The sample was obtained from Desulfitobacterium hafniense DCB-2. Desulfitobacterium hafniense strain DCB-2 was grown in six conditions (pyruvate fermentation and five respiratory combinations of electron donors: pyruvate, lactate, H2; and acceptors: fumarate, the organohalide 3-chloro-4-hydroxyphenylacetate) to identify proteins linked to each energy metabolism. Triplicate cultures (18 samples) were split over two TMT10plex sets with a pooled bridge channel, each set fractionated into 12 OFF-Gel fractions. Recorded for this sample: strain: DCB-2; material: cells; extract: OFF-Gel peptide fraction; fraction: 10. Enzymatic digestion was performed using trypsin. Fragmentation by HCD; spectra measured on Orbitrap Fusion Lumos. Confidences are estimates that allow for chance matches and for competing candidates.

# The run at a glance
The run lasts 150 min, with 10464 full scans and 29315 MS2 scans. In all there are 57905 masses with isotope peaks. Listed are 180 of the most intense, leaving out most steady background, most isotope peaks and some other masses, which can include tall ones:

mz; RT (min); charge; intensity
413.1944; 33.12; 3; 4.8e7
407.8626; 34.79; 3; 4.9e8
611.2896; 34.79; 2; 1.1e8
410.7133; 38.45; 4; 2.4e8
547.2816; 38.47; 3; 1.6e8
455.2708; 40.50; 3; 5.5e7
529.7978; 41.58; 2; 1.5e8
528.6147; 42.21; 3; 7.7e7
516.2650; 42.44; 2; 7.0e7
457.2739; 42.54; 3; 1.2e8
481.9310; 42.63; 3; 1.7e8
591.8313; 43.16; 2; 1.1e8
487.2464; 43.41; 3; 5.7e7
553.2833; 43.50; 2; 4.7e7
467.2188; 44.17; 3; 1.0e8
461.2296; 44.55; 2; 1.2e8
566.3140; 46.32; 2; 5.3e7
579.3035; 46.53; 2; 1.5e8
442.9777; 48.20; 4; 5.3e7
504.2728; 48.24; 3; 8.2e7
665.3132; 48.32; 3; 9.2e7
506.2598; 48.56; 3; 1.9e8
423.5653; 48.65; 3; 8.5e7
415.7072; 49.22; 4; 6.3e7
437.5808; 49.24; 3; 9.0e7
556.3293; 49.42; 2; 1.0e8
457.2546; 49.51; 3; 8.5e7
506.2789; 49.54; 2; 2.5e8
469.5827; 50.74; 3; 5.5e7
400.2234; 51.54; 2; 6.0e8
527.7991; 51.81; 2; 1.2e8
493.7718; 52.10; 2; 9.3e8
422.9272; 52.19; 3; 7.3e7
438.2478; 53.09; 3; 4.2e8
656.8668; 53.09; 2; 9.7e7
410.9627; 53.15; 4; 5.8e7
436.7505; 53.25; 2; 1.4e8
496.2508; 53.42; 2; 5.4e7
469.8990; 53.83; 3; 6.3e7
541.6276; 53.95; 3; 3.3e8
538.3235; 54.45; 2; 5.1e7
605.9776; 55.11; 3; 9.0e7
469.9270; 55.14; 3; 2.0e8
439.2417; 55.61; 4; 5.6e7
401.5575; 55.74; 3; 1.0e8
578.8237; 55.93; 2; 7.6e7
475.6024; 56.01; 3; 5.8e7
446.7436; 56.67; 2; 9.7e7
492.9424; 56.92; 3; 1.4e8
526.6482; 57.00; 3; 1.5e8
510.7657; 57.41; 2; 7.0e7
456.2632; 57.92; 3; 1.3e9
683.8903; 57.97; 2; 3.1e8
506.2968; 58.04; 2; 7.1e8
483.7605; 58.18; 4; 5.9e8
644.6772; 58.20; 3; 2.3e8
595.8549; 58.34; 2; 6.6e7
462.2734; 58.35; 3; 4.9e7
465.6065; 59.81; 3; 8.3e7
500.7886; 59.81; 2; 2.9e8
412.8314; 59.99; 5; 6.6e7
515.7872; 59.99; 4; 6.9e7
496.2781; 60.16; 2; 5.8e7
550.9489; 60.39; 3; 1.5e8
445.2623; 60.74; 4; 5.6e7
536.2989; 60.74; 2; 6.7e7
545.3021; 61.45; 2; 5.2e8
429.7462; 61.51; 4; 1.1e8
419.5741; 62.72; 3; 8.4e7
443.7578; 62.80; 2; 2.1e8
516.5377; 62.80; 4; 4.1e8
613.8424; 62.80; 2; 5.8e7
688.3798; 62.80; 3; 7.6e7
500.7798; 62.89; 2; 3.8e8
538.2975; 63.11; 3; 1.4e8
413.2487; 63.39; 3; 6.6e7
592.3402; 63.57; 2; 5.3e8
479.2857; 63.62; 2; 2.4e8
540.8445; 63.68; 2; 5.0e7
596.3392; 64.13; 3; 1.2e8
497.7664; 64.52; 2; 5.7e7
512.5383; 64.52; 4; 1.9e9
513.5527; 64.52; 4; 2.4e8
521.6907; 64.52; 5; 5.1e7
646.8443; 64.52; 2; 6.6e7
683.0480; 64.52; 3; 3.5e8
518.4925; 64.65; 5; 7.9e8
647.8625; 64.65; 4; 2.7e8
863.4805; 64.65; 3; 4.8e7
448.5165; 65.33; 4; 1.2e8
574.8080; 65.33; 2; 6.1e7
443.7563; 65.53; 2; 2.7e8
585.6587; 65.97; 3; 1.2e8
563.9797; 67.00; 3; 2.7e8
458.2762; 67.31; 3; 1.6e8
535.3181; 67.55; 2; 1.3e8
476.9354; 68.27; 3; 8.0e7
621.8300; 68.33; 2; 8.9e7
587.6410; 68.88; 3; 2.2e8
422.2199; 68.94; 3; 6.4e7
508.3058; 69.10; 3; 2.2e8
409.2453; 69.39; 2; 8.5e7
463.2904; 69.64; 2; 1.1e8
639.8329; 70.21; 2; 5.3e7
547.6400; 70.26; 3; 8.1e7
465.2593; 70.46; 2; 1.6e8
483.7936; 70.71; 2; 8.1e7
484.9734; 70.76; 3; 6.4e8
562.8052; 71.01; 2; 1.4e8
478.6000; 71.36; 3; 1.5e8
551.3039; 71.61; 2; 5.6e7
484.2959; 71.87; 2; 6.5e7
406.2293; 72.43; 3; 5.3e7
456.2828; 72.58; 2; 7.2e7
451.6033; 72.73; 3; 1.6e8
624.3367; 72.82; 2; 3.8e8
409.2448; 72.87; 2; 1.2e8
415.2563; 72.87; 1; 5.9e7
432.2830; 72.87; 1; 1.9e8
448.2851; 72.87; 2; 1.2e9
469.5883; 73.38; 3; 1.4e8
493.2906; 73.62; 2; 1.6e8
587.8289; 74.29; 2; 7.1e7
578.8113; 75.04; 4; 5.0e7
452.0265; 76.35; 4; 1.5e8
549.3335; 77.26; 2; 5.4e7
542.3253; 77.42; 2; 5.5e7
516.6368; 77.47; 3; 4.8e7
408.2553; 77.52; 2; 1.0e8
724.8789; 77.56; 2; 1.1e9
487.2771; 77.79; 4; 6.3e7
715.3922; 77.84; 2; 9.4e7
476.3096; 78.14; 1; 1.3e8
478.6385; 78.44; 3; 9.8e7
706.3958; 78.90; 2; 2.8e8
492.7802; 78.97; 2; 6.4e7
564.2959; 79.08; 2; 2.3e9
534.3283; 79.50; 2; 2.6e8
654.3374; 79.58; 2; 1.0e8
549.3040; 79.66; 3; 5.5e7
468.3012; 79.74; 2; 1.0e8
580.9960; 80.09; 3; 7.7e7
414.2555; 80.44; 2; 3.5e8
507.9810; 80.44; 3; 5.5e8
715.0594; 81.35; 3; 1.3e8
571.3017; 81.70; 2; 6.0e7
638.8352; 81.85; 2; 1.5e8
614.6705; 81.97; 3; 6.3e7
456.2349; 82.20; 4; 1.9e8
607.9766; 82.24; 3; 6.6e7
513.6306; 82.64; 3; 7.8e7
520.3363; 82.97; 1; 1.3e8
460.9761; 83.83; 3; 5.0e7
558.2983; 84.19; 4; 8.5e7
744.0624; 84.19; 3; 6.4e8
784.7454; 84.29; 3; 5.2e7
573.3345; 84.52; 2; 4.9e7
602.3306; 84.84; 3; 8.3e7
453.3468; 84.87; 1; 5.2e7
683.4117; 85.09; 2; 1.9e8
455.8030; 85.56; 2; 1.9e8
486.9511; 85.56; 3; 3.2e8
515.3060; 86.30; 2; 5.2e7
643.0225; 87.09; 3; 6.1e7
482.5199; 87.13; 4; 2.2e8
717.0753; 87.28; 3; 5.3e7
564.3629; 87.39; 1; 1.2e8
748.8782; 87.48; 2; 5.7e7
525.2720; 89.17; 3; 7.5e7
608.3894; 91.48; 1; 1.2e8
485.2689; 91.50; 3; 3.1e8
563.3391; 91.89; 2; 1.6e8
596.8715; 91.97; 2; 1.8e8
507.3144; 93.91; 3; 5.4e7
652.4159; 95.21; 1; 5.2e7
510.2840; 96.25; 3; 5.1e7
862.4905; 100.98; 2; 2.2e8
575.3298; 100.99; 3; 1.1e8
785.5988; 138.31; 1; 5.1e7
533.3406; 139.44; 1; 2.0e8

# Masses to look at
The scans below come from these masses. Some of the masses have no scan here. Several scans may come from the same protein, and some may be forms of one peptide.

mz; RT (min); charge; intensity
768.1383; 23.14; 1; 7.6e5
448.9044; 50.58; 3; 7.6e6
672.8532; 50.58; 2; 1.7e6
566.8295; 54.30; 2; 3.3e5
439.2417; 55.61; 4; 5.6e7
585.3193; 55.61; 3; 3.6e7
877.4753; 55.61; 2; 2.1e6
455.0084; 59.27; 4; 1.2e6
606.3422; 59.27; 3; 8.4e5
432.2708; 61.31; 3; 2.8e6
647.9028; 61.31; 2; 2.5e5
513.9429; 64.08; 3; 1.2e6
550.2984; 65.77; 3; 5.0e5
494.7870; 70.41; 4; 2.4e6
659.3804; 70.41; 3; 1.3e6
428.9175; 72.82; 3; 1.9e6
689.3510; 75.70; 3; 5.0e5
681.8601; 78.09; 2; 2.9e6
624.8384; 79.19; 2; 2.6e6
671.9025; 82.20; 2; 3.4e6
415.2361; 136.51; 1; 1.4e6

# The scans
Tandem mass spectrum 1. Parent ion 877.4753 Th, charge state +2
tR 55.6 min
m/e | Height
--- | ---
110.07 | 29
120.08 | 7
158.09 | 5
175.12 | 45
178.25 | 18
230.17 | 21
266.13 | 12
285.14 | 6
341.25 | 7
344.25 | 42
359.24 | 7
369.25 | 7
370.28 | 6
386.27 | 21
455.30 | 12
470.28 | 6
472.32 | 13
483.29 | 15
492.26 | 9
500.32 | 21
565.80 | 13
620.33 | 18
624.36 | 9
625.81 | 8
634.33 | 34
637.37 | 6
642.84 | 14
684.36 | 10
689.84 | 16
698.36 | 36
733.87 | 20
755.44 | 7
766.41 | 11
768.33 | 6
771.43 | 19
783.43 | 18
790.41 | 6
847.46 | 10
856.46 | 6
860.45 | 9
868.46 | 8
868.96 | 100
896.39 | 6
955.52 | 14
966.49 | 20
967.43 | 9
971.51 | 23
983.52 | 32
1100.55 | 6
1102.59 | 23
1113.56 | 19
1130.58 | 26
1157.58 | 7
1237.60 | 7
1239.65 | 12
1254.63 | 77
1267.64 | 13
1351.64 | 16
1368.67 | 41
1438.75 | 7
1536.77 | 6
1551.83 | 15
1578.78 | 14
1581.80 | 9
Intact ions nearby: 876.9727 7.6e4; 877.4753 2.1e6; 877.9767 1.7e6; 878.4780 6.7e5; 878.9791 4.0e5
Top hit: (tmt)-RNPGEAEFHQALR [0.99]
Peak annotations: 110.07 [immonium H]; 120.08 [immonium F]; 158.09 [y1-NH3]; 175.12 [y1]; 230.17 [tag ion]; 266.13 [internal-HQ]; 285.14 [internal-FH]; 359.24 [y3]; 386.27 [b1]; 470.28 [y4-NH3]; 472.32 [a2]; 483.29 [b2-NH3]; 492.26 [b7^2]; 500.32 [b2]; 565.80 [b8^2]; 624.36 [y5]; 625.81 [b9-NH3^2]; 634.33 [b9^2]; 637.37 [b4-NH3]; 689.84 [b10-NH3^2]; 698.36 [b10^2]; 733.87 [b11^2]; 755.44 [a5]; 766.41 [b5-NH3]; 771.43 [y6]; 783.43 [b5]; 790.41 [b12^2]; 868.46 [precursor-H2O^2]; 868.96 [precursor-NH3^2]; 955.52 [a7]; 966.49 [b7-NH3]; 971.51 [y8]; 983.52 [b7]; 1100.55 [y9]; 1102.59 [a8]; 1113.56 [b8-NH3]; 1130.58 [b8]; 1157.58 [y10]; 1237.60 [y11-NH3]; 1239.65 [a9]; 1254.63 [y11]; 1267.64 [b9]; 1351.64 [y12-NH3]; 1368.67 [y12]

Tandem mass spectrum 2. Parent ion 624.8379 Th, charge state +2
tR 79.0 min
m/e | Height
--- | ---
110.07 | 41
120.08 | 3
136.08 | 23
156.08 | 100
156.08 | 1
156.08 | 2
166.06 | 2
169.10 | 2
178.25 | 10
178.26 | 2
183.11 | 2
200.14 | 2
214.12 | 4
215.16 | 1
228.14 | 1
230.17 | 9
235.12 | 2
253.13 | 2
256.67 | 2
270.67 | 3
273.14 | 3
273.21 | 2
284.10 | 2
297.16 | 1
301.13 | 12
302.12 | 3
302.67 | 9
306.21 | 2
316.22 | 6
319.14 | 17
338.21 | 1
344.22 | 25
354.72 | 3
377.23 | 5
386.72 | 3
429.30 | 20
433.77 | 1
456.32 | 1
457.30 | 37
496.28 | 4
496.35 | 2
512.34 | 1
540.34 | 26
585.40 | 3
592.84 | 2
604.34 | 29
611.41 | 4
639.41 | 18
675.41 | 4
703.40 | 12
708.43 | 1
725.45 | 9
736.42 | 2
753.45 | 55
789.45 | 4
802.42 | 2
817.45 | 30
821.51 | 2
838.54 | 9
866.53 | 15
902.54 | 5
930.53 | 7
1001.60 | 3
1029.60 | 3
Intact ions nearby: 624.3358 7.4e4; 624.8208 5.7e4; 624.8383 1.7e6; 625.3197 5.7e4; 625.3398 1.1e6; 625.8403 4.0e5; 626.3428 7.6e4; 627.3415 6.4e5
Top hit: (tmt)-NIM(ox)VNIYH [0.99]
Peak annotations: 110.07 [immonium H]; 136.08 [immonium Y]; 156.08 [y1]; 200.14 [internal-NI-CO]; 214.12 [internal-VN]; 228.14 [internal-NI]; 230.17 [tag ion]; 301.13 [y2-H2O]; 316.22 [a1]; 319.14 [y2]; 344.22 [b1]; 429.30 [a2]; 457.30 [b2]; 540.34 [b3-CH4SO]; 592.84 [precursor-CH4SO^2]; 604.34 [b3]; 639.41 [b4-CH4SO]; 675.41 [a4]; 703.40 [b4]; 753.45 [b5-CH4SO]; 789.45 [a5]; 817.45 [b5]; 866.53 [b6-CH4SO]; 902.54 [a6]; 930.53 [b6]; 1029.60 [b7-CH4SO]

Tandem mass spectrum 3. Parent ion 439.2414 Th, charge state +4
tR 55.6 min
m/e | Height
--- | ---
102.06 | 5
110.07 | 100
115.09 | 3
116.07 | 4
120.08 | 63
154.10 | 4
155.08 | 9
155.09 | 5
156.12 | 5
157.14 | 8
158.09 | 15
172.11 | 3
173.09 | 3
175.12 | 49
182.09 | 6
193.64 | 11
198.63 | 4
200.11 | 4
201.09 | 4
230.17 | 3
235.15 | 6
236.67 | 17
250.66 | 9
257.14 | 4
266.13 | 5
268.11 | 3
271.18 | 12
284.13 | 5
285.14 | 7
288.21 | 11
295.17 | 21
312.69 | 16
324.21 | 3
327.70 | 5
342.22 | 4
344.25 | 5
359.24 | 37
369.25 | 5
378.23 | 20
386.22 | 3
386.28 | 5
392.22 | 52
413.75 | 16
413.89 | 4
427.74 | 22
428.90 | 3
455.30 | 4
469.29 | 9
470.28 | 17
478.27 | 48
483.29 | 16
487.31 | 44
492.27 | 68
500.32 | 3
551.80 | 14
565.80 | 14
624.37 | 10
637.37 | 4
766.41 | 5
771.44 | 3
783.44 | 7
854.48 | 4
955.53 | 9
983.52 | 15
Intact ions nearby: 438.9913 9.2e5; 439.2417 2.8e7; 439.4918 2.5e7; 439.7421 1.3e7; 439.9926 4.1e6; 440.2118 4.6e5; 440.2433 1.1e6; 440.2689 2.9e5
Same neutral mass as scan 1, in a different charge state and at about the same time. Recurring here: scan 1's b5, b7, b7^2, b8^2, y1, y3, y5 and y6.
Top hit: (tmt)-RNPGEAEFHQALR [0.99]
Peak annotations: 102.06 [immonium E]; 110.07 [immonium H]; 120.08 [immonium F]; 155.08 [internal-PG]; 158.09 [y1-NH3]; 172.11 [internal-QA-CO]; 173.09 [internal-EA-CO]; 175.12 [y1]; 193.64 [b1^2]; 200.11 [internal-QA]; 201.09 [internal-EA]; 230.17 [tag ion]; 250.66 [b2^2]; 257.14 [internal-FH-CO]; 266.13 [internal-HQ]; 271.18 [y2-NH3]; 284.13 [internal-PGE]; 285.14 [internal-FH]; 288.21 [y2]; 312.69 [y5^2]; 327.70 [b4^2]; 342.22 [y3-NH3]; 359.24 [y3]; 386.22 [y6^2]; 386.28 [b1]; 392.22 [b5^2]; 427.74 [b6^2]; 469.29 [y4-H2O]; 470.28 [y4-NH3]; 483.29 [b2-NH3]; 487.31 [y4]; 492.27 [b7^2]; 500.32 [b2]; 565.80 [b8^2]; 624.37 [y5]; 637.37 [b4-NH3]; 766.41 [b5-NH3]; 771.44 [y6]; 783.44 [b5]; 854.48 [b6]; 955.53 [a7]; 983.52 [b7]

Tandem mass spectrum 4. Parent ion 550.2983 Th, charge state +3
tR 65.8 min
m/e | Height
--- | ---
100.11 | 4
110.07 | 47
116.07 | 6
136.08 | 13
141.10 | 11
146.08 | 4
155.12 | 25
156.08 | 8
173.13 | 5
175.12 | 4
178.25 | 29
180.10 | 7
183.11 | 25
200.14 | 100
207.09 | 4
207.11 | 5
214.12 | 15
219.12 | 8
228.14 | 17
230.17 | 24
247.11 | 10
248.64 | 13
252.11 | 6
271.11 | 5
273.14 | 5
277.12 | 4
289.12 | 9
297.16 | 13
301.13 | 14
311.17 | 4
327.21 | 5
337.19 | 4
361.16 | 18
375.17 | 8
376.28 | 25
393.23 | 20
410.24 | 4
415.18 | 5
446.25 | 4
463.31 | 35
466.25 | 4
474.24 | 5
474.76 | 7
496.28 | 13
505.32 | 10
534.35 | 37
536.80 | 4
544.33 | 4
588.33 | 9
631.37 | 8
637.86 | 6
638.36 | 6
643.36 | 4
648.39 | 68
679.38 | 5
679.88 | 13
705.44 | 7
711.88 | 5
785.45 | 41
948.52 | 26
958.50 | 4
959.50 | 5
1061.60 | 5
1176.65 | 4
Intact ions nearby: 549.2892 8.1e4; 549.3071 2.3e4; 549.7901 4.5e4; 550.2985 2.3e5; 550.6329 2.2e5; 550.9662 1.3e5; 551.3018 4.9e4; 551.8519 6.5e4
Top hit: NIM(ox)VNIYHNASK(tmt) [0.99]
Peak annotations: 110.07 [immonium H]; 136.08 [immonium Y]; 200.14 [a2]; 214.12 [internal-VN]; 219.12 [internal-M(ox)V-CO]; 228.14 [b2]; 230.17 [tag ion]; 247.11 [internal-M(ox)V]; 252.11 [internal-HN]; 273.14 [internal-YH-CO]; 301.13 [internal-YH]; 311.17 [b3-CH4SO]; 327.21 [internal-VNI]; 361.16 [internal-M(ox)VN]; 375.17 [b3]; 376.28 [y1]; 393.23 [y5^2]; 410.24 [b4-CH4SO]; 415.18 [internal-YHN]; 446.25 [a4]; 463.31 [y2]; 466.25 [y6-NH3^2]; 474.24 [b4]; 474.76 [y6^2]; 534.35 [y3]; 588.33 [y8^2]; 631.37 [y4-NH3]; 637.86 [y9^2]; 638.36 [y9^2 M+1]; 648.39 [y4]; 785.45 [y5]; 948.52 [y6]; 1061.60 [y7]

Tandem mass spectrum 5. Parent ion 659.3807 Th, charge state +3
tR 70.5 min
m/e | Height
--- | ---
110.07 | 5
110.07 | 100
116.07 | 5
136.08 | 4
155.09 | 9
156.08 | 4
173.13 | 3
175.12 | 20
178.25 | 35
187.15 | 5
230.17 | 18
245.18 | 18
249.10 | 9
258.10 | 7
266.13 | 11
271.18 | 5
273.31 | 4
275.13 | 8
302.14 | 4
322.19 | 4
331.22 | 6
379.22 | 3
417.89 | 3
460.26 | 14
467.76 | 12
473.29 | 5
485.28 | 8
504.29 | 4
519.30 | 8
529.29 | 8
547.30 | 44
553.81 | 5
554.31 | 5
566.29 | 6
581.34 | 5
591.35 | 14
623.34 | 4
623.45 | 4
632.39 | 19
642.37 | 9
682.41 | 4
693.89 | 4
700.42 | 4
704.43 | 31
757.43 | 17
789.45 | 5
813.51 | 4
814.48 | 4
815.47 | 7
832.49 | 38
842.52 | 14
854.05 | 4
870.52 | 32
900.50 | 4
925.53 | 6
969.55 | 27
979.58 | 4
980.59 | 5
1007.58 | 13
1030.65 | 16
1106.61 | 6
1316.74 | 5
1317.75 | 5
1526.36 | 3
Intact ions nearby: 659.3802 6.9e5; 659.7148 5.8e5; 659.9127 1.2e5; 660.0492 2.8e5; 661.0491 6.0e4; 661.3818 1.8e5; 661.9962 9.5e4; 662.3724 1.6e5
Top hit: (tmt)-TESIPLHHQLTTTLR [0.99]
Peak annotations: 110.07 [immonium H]; 175.12 [y1]; 230.17 [tag ion]; 266.13 [internal-HQ]; 271.18 [y2-NH3]; 275.13 [internal-HH]; 331.22 [b1]; 460.26 [b2]; 485.28 [y8^2]; 504.29 [b7^2]; 519.30 [a3]; 529.29 [b3-H2O]; 547.30 [b3]; 553.81 [y9^2]; 554.31 [y9^2 M+1]; 591.35 [y5]; 642.37 [b4-H2O]; 704.43 [y6]; 757.43 [b5]; 814.48 [y7-H2O]; 815.47 [y7-NH3]; 832.49 [y7]; 842.52 [a6]; 870.52 [b6]; 969.55 [y8]; 979.58 [a7]; 980.59 [a7 M+1]; 1007.58 [b7]; 1106.61 [y9]; 1316.74 [y11]; 1317.75 [y11 M+1]

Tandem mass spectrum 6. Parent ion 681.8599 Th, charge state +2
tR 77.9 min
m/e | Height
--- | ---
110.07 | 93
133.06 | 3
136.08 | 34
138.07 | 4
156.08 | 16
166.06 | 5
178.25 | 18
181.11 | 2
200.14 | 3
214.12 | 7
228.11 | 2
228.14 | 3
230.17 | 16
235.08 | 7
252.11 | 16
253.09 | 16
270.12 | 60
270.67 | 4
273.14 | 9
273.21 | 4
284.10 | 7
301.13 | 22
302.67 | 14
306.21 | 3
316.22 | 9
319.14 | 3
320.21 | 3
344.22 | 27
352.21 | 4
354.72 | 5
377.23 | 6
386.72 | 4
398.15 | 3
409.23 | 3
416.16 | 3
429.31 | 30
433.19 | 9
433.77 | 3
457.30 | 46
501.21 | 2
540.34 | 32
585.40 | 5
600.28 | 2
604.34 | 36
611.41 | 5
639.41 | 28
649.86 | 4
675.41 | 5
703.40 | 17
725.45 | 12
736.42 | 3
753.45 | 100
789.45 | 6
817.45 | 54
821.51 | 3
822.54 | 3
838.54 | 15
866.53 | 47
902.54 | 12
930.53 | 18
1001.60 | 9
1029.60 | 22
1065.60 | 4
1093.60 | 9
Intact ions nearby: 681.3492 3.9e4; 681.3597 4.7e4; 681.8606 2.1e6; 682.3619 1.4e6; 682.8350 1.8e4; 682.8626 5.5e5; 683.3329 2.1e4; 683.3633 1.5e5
Relative to scan 2, the neutral mass is about 114.04 Da heavier. Shared peaks include that scan's b1, b2, b3, b4, b5 and b6. Shifted by that mass: that scan's y1 to 270.12 (y2 here), y2 to 433.19 (y3 here).
Top hit: (tmt)-NIM(ox)VNIYHN [0.99]
Peak annotations: 110.07 [immonium H]; 133.06 [y1]; 136.08 [immonium Y]; 200.14 [internal-NI-CO]; 214.12 [internal-VN]; 228.14 [internal-NI]; 230.17 [tag ion]; 252.11 [y2-H2O]; 253.09 [y2-NH3]; 270.12 [y2]; 273.14 [internal-YH-CO]; 301.13 [internal-YH]; 316.22 [a1]; 344.22 [b1]; 416.16 [y3-NH3]; 429.31 [a2]; 433.19 [y3]; 457.30 [b2]; 540.34 [b3-CH4SO]; 604.34 [b3]; 639.41 [b4-CH4SO]; 649.86 [precursor-CH4SO^2]; 675.41 [a4]; 703.40 [b4]; 753.45 [b5-CH4SO]; 789.45 [a5]; 817.45 [b5]; 866.53 [b6-CH4SO]; 902.54 [a6]; 930.53 [b6]; 1029.60 [b7-CH4SO]; 1065.60 [a7]; 1093.60 [b7]

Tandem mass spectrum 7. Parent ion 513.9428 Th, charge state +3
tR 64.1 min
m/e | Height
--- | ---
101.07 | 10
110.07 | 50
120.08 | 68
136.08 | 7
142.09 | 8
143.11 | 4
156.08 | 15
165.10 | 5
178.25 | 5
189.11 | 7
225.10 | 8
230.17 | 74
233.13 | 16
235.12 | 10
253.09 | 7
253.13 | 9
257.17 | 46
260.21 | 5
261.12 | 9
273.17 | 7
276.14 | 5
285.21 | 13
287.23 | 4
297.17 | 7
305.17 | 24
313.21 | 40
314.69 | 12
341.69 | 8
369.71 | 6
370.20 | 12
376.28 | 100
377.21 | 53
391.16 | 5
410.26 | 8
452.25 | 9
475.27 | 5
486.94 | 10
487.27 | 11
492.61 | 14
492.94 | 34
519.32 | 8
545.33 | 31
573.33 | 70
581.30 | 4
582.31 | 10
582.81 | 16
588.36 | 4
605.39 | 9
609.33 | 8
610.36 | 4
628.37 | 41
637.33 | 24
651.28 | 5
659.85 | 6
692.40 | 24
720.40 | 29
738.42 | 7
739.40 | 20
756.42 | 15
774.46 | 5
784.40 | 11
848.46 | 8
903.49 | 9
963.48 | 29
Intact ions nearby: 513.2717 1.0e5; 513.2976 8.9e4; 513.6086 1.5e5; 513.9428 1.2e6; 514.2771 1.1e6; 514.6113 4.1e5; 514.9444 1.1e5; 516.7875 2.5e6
Top hit: (tmt)-M(ox)PYFQDHK(tmt) [0.99]
Peak annotations: 101.07 [immonium Q]; 110.07 [immonium H]; 120.08 [immonium F]; 136.08 [immonium Y]; 225.10 [internal-DH-CO]; 230.17 [tag ion]; 233.13 [internal-PY-CO]; 253.09 [internal-DH]; 257.17 [y2^2]; 261.12 [internal-PY]; 276.14 [internal-FQ]; 314.69 [y3^2]; 369.71 [y4-H2O^2]; 370.20 [y4-NH3^2]; 376.28 [y1]; 377.21 [b1]; 391.16 [internal-FQD]; 410.26 [b2-CH4SO]; 452.25 [y5^2]; 492.61 [precursor-CH4SO^3]; 573.33 [b3-CH4SO]; 582.31 [y7^2]; 609.33 [a3]; 610.36 [y3-H2O]; 628.37 [y3]; 637.33 [b3]; 651.28 [internal-PYFQD]; 720.40 [b4-CH4SO]; 738.42 [y4-H2O]; 739.40 [y4-NH3]; 756.42 [y4]; 784.40 [b4]; 848.46 [b5-CH4SO]; 903.49 [y5]; 963.48 [b6-CH4SO]

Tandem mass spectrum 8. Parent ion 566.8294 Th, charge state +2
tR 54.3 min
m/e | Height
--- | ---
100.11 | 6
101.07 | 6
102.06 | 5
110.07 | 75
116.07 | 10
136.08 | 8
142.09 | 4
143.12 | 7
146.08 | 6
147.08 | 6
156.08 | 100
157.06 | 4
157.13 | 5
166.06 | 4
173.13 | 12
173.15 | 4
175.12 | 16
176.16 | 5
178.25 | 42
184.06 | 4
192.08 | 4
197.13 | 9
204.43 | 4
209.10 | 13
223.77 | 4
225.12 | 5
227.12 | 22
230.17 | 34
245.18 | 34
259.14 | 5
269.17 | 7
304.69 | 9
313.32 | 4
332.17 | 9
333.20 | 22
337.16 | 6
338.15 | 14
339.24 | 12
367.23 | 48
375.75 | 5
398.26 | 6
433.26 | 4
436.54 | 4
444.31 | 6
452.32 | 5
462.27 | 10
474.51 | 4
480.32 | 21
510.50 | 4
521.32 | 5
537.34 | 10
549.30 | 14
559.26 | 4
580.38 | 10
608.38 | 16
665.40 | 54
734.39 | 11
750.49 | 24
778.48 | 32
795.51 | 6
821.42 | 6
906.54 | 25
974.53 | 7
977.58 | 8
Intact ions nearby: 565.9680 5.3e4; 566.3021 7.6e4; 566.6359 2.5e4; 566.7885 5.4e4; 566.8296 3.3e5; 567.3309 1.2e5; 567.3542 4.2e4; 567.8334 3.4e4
Top hit: (tmt)-HIGAGLQAH [0.99]
Peak annotations: 101.07 [immonium Q]; 110.07 [immonium H]; 156.08 [y1]; 209.10 [y2-H2O]; 227.12 [y2]; 230.17 [tag ion]; 304.69 [b4^2]; 333.20 [b5^2]; 337.16 [y3-H2O]; 338.15 [y3-NH3]; 339.24 [a1]; 367.23 [b1]; 452.32 [a2]; 480.32 [b2]; 537.34 [b3]; 580.38 [a4]; 608.38 [b4]; 665.40 [b5]; 750.49 [a6]; 778.48 [b6]; 906.54 [b7]; 977.58 [b8]

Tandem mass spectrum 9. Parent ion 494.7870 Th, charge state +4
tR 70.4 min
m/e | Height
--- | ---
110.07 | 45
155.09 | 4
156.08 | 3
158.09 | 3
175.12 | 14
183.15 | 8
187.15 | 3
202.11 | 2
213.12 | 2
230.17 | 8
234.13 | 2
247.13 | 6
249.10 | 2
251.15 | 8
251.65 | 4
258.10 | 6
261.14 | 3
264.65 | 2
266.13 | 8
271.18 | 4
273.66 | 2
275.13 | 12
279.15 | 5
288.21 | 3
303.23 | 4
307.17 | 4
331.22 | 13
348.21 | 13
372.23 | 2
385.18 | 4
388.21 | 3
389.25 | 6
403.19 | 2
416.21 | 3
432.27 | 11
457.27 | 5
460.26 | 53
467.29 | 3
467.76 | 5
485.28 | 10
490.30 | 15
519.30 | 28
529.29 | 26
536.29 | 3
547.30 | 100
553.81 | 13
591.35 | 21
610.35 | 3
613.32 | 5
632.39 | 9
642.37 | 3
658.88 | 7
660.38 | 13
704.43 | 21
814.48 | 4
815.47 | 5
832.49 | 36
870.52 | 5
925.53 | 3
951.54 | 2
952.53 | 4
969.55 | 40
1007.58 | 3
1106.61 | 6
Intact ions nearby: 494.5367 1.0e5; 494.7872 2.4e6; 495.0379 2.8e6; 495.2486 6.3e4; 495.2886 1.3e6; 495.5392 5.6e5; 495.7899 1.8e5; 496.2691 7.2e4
Same neutral mass as scan 5, at another charge and at about the same time. Shared peaks include that scan's y1, y5, y6, y7, y8, y8^2, y9 and y9^2.
Top hit: (tmt)-TESIPLHHQLTTTLR [0.99]
Peak annotations: 110.07 [immonium H]; 158.09 [y1-NH3]; 175.12 [y1]; 230.17 [tag ion]; 247.13 [internal-HH-CO]; 251.15 [internal-LH]; 266.13 [internal-HQ]; 271.18 [y2-NH3]; 275.13 [internal-HH]; 288.21 [y2]; 303.23 [a1]; 331.22 [b1]; 348.21 [internal-PLH]; 372.23 [y3-NH3]; 388.21 [internal-LHH]; 389.25 [y3]; 403.19 [internal-HHQ]; 432.27 [a2]; 460.26 [b2]; 485.28 [y8^2]; 490.30 [y4]; 519.30 [a3]; 529.29 [b3-H2O]; 547.30 [b3]; 553.81 [y9^2]; 591.35 [y5]; 610.35 [y10^2]; 613.32 [internal-PLHHQ]; 632.39 [a4]; 642.37 [b4-H2O]; 658.88 [y11^2]; 660.38 [b4]; 704.43 [y6]; 814.48 [y7-H2O]; 815.47 [y7-NH3]; 832.49 [y7]; 870.52 [b6]; 951.54 [y8-H2O]; 952.53 [y8-NH3]; 969.55 [y8]; 1007.58 [b7]; 1106.61 [y9]

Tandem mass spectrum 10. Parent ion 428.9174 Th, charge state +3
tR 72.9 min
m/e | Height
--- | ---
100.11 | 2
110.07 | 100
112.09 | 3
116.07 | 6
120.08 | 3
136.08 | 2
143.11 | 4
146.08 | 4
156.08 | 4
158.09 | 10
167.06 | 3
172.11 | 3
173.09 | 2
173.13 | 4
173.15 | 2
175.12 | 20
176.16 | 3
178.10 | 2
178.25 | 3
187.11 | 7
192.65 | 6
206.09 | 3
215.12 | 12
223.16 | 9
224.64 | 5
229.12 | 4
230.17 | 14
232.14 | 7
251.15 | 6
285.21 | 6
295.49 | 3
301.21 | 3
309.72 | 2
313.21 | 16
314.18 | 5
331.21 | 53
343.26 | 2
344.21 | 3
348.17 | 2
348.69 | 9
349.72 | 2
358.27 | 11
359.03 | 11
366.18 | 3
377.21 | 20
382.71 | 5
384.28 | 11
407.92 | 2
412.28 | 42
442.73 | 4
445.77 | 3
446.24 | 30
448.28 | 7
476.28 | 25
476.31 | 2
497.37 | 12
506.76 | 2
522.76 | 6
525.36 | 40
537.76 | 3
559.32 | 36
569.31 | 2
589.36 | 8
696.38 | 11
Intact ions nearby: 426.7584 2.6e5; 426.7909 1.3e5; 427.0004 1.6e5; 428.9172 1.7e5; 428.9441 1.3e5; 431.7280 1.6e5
Top hit: (tmt)-M(ox)VIHLDVGR [0.99]
Peak annotations: 110.07 [immonium H]; 112.09 [immonium R-NH3]; 158.09 [y1-NH3]; 175.12 [y1]; 215.12 [y2-NH3]; 223.16 [internal-IH-CO]; 229.12 [internal-LD]; 230.17 [tag ion]; 232.14 [y2]; 251.15 [internal-IH]; 314.18 [y3-NH3]; 331.21 [y3]; 348.69 [y6^2]; 366.18 [internal-HLD]; 377.21 [b1]; 412.28 [b2-CH4SO]; 445.77 [y8-H2O^2]; 446.24 [y4]; 448.28 [a2]; 476.28 [b2]; 525.36 [b3-CH4SO]; 559.32 [y5]; 589.36 [b3]; 696.38 [y6]

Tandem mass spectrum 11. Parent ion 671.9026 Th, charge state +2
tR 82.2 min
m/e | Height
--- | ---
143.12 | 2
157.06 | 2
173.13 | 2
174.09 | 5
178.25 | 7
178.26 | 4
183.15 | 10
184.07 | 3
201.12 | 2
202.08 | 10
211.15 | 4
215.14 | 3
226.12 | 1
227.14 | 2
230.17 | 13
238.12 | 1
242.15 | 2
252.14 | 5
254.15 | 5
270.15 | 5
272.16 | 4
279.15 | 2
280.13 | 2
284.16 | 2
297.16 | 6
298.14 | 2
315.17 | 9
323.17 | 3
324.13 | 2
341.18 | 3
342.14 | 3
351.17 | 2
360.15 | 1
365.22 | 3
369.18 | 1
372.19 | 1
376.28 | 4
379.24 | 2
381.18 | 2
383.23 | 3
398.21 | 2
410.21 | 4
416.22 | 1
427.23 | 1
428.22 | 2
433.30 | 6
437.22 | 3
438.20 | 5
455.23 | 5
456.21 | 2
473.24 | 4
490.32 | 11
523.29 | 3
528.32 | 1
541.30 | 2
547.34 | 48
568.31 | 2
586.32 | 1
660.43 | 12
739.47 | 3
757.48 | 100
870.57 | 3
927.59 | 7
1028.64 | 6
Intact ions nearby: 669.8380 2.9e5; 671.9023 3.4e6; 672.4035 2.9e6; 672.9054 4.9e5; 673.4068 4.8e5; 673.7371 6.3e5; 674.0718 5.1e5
Top hit: NSLTGLPIGGGK(tmt) [0.99]
Peak annotations: 173.13 [internal-SL-CO]; 174.09 [a2]; 183.15 [internal-LP-CO]; 184.07 [b2-H2O]; 201.12 [internal-SL]; 202.08 [b2]; 211.15 [internal-LP]; 215.14 [internal-LT]; 230.17 [tag ion]; 254.15 [internal-LTG-H2O]; 272.16 [internal-LTG]; 297.16 [b3-H2O]; 298.14 [b3-NH3]; 315.17 [b3]; 376.28 [y1]; 379.24 [y6^2]; 398.21 [b4-H2O]; 416.22 [b4]; 433.30 [y2]; 455.23 [b5-H2O]; 456.21 [b5-NH3]; 473.24 [b5]; 490.32 [y3]; 547.34 [y4]; 568.31 [b6-H2O]; 586.32 [b6]; 660.43 [y5]; 757.48 [y6]; 870.57 [y7]; 927.59 [y8]; 1028.64 [y9]

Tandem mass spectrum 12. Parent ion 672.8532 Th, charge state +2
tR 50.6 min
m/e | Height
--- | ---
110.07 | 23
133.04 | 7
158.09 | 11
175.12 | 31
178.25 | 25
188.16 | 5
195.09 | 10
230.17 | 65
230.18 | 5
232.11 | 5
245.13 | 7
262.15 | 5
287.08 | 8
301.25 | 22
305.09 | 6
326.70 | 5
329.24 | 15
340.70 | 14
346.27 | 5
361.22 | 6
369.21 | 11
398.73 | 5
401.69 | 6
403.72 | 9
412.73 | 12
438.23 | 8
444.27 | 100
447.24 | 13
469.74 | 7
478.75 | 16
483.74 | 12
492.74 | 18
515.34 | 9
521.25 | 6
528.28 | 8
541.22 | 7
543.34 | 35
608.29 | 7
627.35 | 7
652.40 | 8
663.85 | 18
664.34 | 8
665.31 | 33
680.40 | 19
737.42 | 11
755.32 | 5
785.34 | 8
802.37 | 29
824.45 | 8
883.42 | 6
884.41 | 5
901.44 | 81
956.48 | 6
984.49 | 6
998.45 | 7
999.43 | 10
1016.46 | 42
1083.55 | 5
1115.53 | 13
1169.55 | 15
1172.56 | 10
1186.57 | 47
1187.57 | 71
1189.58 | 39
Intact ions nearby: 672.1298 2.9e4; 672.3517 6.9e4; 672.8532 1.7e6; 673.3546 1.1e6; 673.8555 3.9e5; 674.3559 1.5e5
Top hit: (tmt)-VDVHGSC(cam)VSR [0.99]
Peak annotations: 110.07 [immonium H]; 133.04 [immonium C(cam)]; 158.09 [y1-NH3]; 175.12 [y1]; 195.09 [internal-HG]; 230.17 [tag ion]; 245.13 [y2-NH3]; 262.15 [y2]; 287.08 [internal-GSC(cam)-H2O]; 301.25 [a1]; 305.09 [internal-GSC(cam)]; 329.24 [b1]; 361.22 [y3]; 369.21 [b5^2]; 401.69 [y7^2]; 403.72 [b6-H2O^2]; 412.73 [b6^2]; 444.27 [b2]; 483.74 [b7-H2O^2]; 492.74 [b7^2]; 515.34 [a3]; 521.25 [y4]; 543.34 [b3]; 608.29 [y5]; 652.40 [a4]; 663.85 [precursor-H2O^2]; 664.34 [precursor-NH3^2]; 665.31 [y6]; 680.40 [b4]; 737.42 [b5]; 785.34 [y7-NH3]; 802.37 [y7]; 824.45 [b6]; 883.42 [y8-H2O]; 884.41 [y8-NH3]; 901.44 [y8]; 956.48 [a7]; 984.49 [b7]; 998.45 [y9-H2O]; 999.43 [y9-NH3]; 1016.46 [y9]; 1083.55 [b8]

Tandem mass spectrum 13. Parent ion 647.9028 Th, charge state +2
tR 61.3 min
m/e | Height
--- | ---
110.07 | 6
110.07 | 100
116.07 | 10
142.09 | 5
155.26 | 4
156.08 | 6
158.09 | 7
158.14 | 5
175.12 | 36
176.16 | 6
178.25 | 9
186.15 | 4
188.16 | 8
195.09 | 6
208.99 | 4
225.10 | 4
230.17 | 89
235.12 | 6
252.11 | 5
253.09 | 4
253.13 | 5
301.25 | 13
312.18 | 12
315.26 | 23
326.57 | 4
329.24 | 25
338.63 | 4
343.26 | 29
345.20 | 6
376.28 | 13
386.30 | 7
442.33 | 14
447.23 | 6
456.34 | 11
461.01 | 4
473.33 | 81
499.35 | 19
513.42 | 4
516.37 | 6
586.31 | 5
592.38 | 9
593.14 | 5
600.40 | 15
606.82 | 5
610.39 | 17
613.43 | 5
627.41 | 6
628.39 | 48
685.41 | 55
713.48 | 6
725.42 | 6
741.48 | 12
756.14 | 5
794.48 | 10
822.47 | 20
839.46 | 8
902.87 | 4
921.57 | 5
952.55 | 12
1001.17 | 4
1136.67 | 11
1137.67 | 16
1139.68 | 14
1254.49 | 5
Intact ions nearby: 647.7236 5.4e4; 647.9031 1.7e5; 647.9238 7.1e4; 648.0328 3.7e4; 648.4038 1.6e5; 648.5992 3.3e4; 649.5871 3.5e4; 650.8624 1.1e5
Top hit: (tmt)-IINDHPK(tmt) [0.99]
Peak annotations: 110.07 [immonium H]; 225.10 [internal-DH-CO]; 230.17 [tag ion]; 235.12 [internal-HP]; 253.09 [internal-DH]; 315.26 [a1]; 343.26 [b1]; 376.28 [y1]; 456.34 [b2]; 473.33 [y2]; 592.38 [y3-H2O]; 610.39 [y3]; 685.41 [b4]; 725.42 [y4]; 794.48 [a5]; 822.47 [b5]; 839.46 [y5]; 952.55 [y6]

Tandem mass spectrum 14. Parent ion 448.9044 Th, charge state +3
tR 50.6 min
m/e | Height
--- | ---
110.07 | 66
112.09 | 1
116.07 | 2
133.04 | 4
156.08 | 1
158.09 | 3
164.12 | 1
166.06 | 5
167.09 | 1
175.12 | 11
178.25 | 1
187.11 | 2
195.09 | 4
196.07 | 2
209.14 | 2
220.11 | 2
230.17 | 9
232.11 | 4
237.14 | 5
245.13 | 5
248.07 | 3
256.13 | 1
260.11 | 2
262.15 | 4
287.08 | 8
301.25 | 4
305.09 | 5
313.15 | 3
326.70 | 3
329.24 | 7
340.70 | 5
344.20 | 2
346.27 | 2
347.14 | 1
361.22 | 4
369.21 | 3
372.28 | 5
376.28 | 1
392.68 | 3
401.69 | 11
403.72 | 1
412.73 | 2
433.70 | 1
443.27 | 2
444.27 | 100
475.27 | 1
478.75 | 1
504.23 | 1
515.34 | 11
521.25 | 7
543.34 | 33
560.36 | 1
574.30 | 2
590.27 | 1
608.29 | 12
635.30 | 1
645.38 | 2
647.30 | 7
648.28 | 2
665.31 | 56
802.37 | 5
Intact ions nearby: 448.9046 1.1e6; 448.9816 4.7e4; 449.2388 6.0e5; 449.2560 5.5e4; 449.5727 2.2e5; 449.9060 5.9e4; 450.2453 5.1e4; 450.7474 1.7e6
Same neutral mass as scan 12, in a different charge state and at about the same time. Shared peaks include that scan's y1, y2, y3, y4, y5, y6, y7 and y7^2.
Top hit: (tmt)-VDVHGSC(cam)VSR [0.99]
Peak annotations: 110.07 [immonium H]; 112.09 [immonium R-NH3]; 133.04 [immonium C(cam)]; 158.09 [y1-NH3]; 167.09 [internal-HG-CO]; 175.12 [y1]; 187.11 [internal-VS]; 195.09 [internal-HG]; 209.14 [internal-VH-CO]; 230.17 [tag ion]; 232.11 [internal-C(cam)V-CO]; 237.14 [internal-VH]; 245.13 [y2-NH3]; 248.07 [internal-SC(cam)]; 260.11 [internal-C(cam)V]; 262.15 [y2]; 287.08 [internal-GSC(cam)-H2O]; 301.25 [a1]; 305.09 [internal-GSC(cam)]; 329.24 [b1]; 340.70 [b4^2]; 344.20 [y3-NH3]; 347.14 [internal-SC(cam)V]; 361.22 [y3]; 369.21 [b5^2]; 392.68 [y7-H2O^2]; 401.69 [y7^2]; 403.72 [b6-H2O^2]; 412.73 [b6^2]; 444.27 [b2]; 504.23 [y4-NH3]; 515.34 [a3]; 521.25 [y4]; 543.34 [b3]; 590.27 [y5-H2O]; 608.29 [y5]; 647.30 [y6-H2O]; 648.28 [y6-NH3]; 665.31 [y6]; 802.37 [y7]

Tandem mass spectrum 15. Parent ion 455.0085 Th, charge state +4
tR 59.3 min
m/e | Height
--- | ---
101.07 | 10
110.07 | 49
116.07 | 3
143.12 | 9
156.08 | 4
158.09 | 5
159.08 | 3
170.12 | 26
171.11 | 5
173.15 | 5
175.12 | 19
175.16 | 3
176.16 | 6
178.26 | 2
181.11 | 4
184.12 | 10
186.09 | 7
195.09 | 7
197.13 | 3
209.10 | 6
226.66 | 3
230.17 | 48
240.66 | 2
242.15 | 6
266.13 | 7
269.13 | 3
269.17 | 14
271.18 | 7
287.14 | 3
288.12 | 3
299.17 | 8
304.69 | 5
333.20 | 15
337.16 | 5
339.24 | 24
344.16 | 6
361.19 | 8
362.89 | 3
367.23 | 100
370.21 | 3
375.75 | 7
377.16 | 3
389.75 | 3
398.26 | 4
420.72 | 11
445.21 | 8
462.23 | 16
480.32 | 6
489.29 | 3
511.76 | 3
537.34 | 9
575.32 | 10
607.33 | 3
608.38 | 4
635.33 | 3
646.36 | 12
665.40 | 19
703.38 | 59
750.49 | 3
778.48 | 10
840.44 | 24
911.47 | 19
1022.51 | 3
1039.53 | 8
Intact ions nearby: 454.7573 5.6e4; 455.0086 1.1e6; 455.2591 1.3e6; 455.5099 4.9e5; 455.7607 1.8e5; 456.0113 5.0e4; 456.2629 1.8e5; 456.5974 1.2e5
Against scan 8, the neutral mass is about 684.36 Da heavier. Recurring here: that scan's b1, b2, b3, b4, b4^2, b5, b5^2 and b6. Shifted by that mass: scan 8's y1 to 840.44 (y8 here), y2 to 911.47 (y9 here).
Top hit: (tmt)-HIGAGLQAHGAITGER [0.99]
Peak annotations: 101.07 [immonium Q]; 110.07 [immonium H]; 143.12 [internal-IG-CO]; 158.09 [y1-NH3]; 159.08 [internal-TG]; 171.11 [internal-IG]; 175.12 [y1]; 181.11 [internal-AH-CO]; 184.12 [b1^2]; 186.09 [internal-GAG]; 195.09 [internal-HG]; 209.10 [internal-AH]; 230.17 [tag ion]; 240.66 [b2^2]; 242.15 [internal-LQ]; 266.13 [internal-AHG]; 269.17 [b3^2]; 287.14 [y2-NH3]; 288.12 [internal-TGE]; 299.17 [internal-GLQ]; 304.69 [b4^2]; 333.20 [b5^2]; 337.16 [internal-QAH]; 339.24 [a1]; 344.16 [y3-NH3]; 361.19 [y3]; 367.23 [b1]; 370.21 [internal-AGLQ]; 389.75 [b6^2]; 420.72 [y8^2]; 445.21 [y4-NH3]; 462.23 [y4]; 480.32 [b2]; 489.29 [b8^2]; 511.76 [y10-NH3^2]; 537.34 [b3]; 575.32 [y5]; 608.38 [b4]; 646.36 [y6]; 665.40 [b5]; 703.38 [y7]; 750.49 [a6]; 778.48 [b6]; 840.44 [y8]; 911.47 [y9]; 1022.51 [y10-NH3]; 1039.53 [y10]

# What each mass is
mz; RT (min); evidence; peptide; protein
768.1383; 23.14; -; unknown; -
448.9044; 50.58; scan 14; (tmt)-VDVHGSC(cam)VSR; Uncharacterized protein (B8FTU7)
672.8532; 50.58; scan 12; (tmt)-VDVHGSC(cam)VSR; Uncharacterized protein (B8FTU7)
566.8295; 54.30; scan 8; (tmt)-HIGAGLQAH; Stage 0 sporulation protein A homolog (B8FSX6)
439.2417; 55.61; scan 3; (tmt)-RNPGEAEFHQALR; Glutamate dehydrogenase (B8G0B1)
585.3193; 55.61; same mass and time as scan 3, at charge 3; (tmt)-RNPGEAEFHQALR; Glutamate dehydrogenase (B8G0B1)
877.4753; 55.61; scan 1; (tmt)-RNPGEAEFHQALR; Glutamate dehydrogenase (B8G0B1)
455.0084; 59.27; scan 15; (tmt)-HIGAGLQAHGAITGER; Stage 0 sporulation protein A homolog (B8FSX6)
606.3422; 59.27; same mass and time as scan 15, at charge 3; (tmt)-HIGAGLQAHGAITGER; Stage 0 sporulation protein A homolog (B8FSX6)
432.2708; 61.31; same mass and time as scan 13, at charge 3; (tmt)-IINDHPK(tmt); Uncharacterized protein (B8FTU7)
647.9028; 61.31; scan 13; (tmt)-IINDHPK(tmt); Uncharacterized protein (B8FTU7)
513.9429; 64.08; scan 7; (tmt)-M(ox)PYFQDHK(tmt); Stage 0 sporulation protein A homolog (B8FSX6)
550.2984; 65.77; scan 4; NIM(ox)VNIYHNASK(tmt); Glutamate dehydrogenase (B8G0B1)
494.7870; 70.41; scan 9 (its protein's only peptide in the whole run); (tmt)-TESIPLHHQLTTTLR; Transcriptional regulator, GntR family (B8FVE3) (rests on one peptide)
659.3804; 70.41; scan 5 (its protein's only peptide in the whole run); (tmt)-TESIPLHHQLTTTLR; Transcriptional regulator, GntR family (B8FVE3) (rests on one peptide)
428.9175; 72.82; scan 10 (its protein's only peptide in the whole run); (tmt)-M(ox)VIHLDVGR; lon (rests on one peptide)
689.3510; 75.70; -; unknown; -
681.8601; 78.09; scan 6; (tmt)-NIM(ox)VNIYHN; Glutamate dehydrogenase (B8G0B1)
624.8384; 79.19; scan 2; (tmt)-NIM(ox)VNIYH; Glutamate dehydrogenase (B8G0B1)
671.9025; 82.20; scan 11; NSLTGLPIGGGK(tmt); Glutamate dehydrogenase (B8G0B1)
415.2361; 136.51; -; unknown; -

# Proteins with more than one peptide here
- Scans 1, 2, 3, 4, 6 and 11: 5 peptides of Glutamate dehydrogenase (Dhaf_4852, B8G0B1). These scans cover residues 14-26, 114-125 and 400-411 of its 444 residues.
- Scans 7, 8 and 15: 3 peptides of Stage 0 sporulation protein A homolog (Dhaf_3979, B8FSX6). These scans cover residues 20-27 and 160-175 of its 348 residues.
- Scans 12, 13 and 14: 2 peptides of Uncharacterized protein (Dhaf_4181, B8FTU7). These scans cover residues 6-15 and 247-253 of its 440 residues.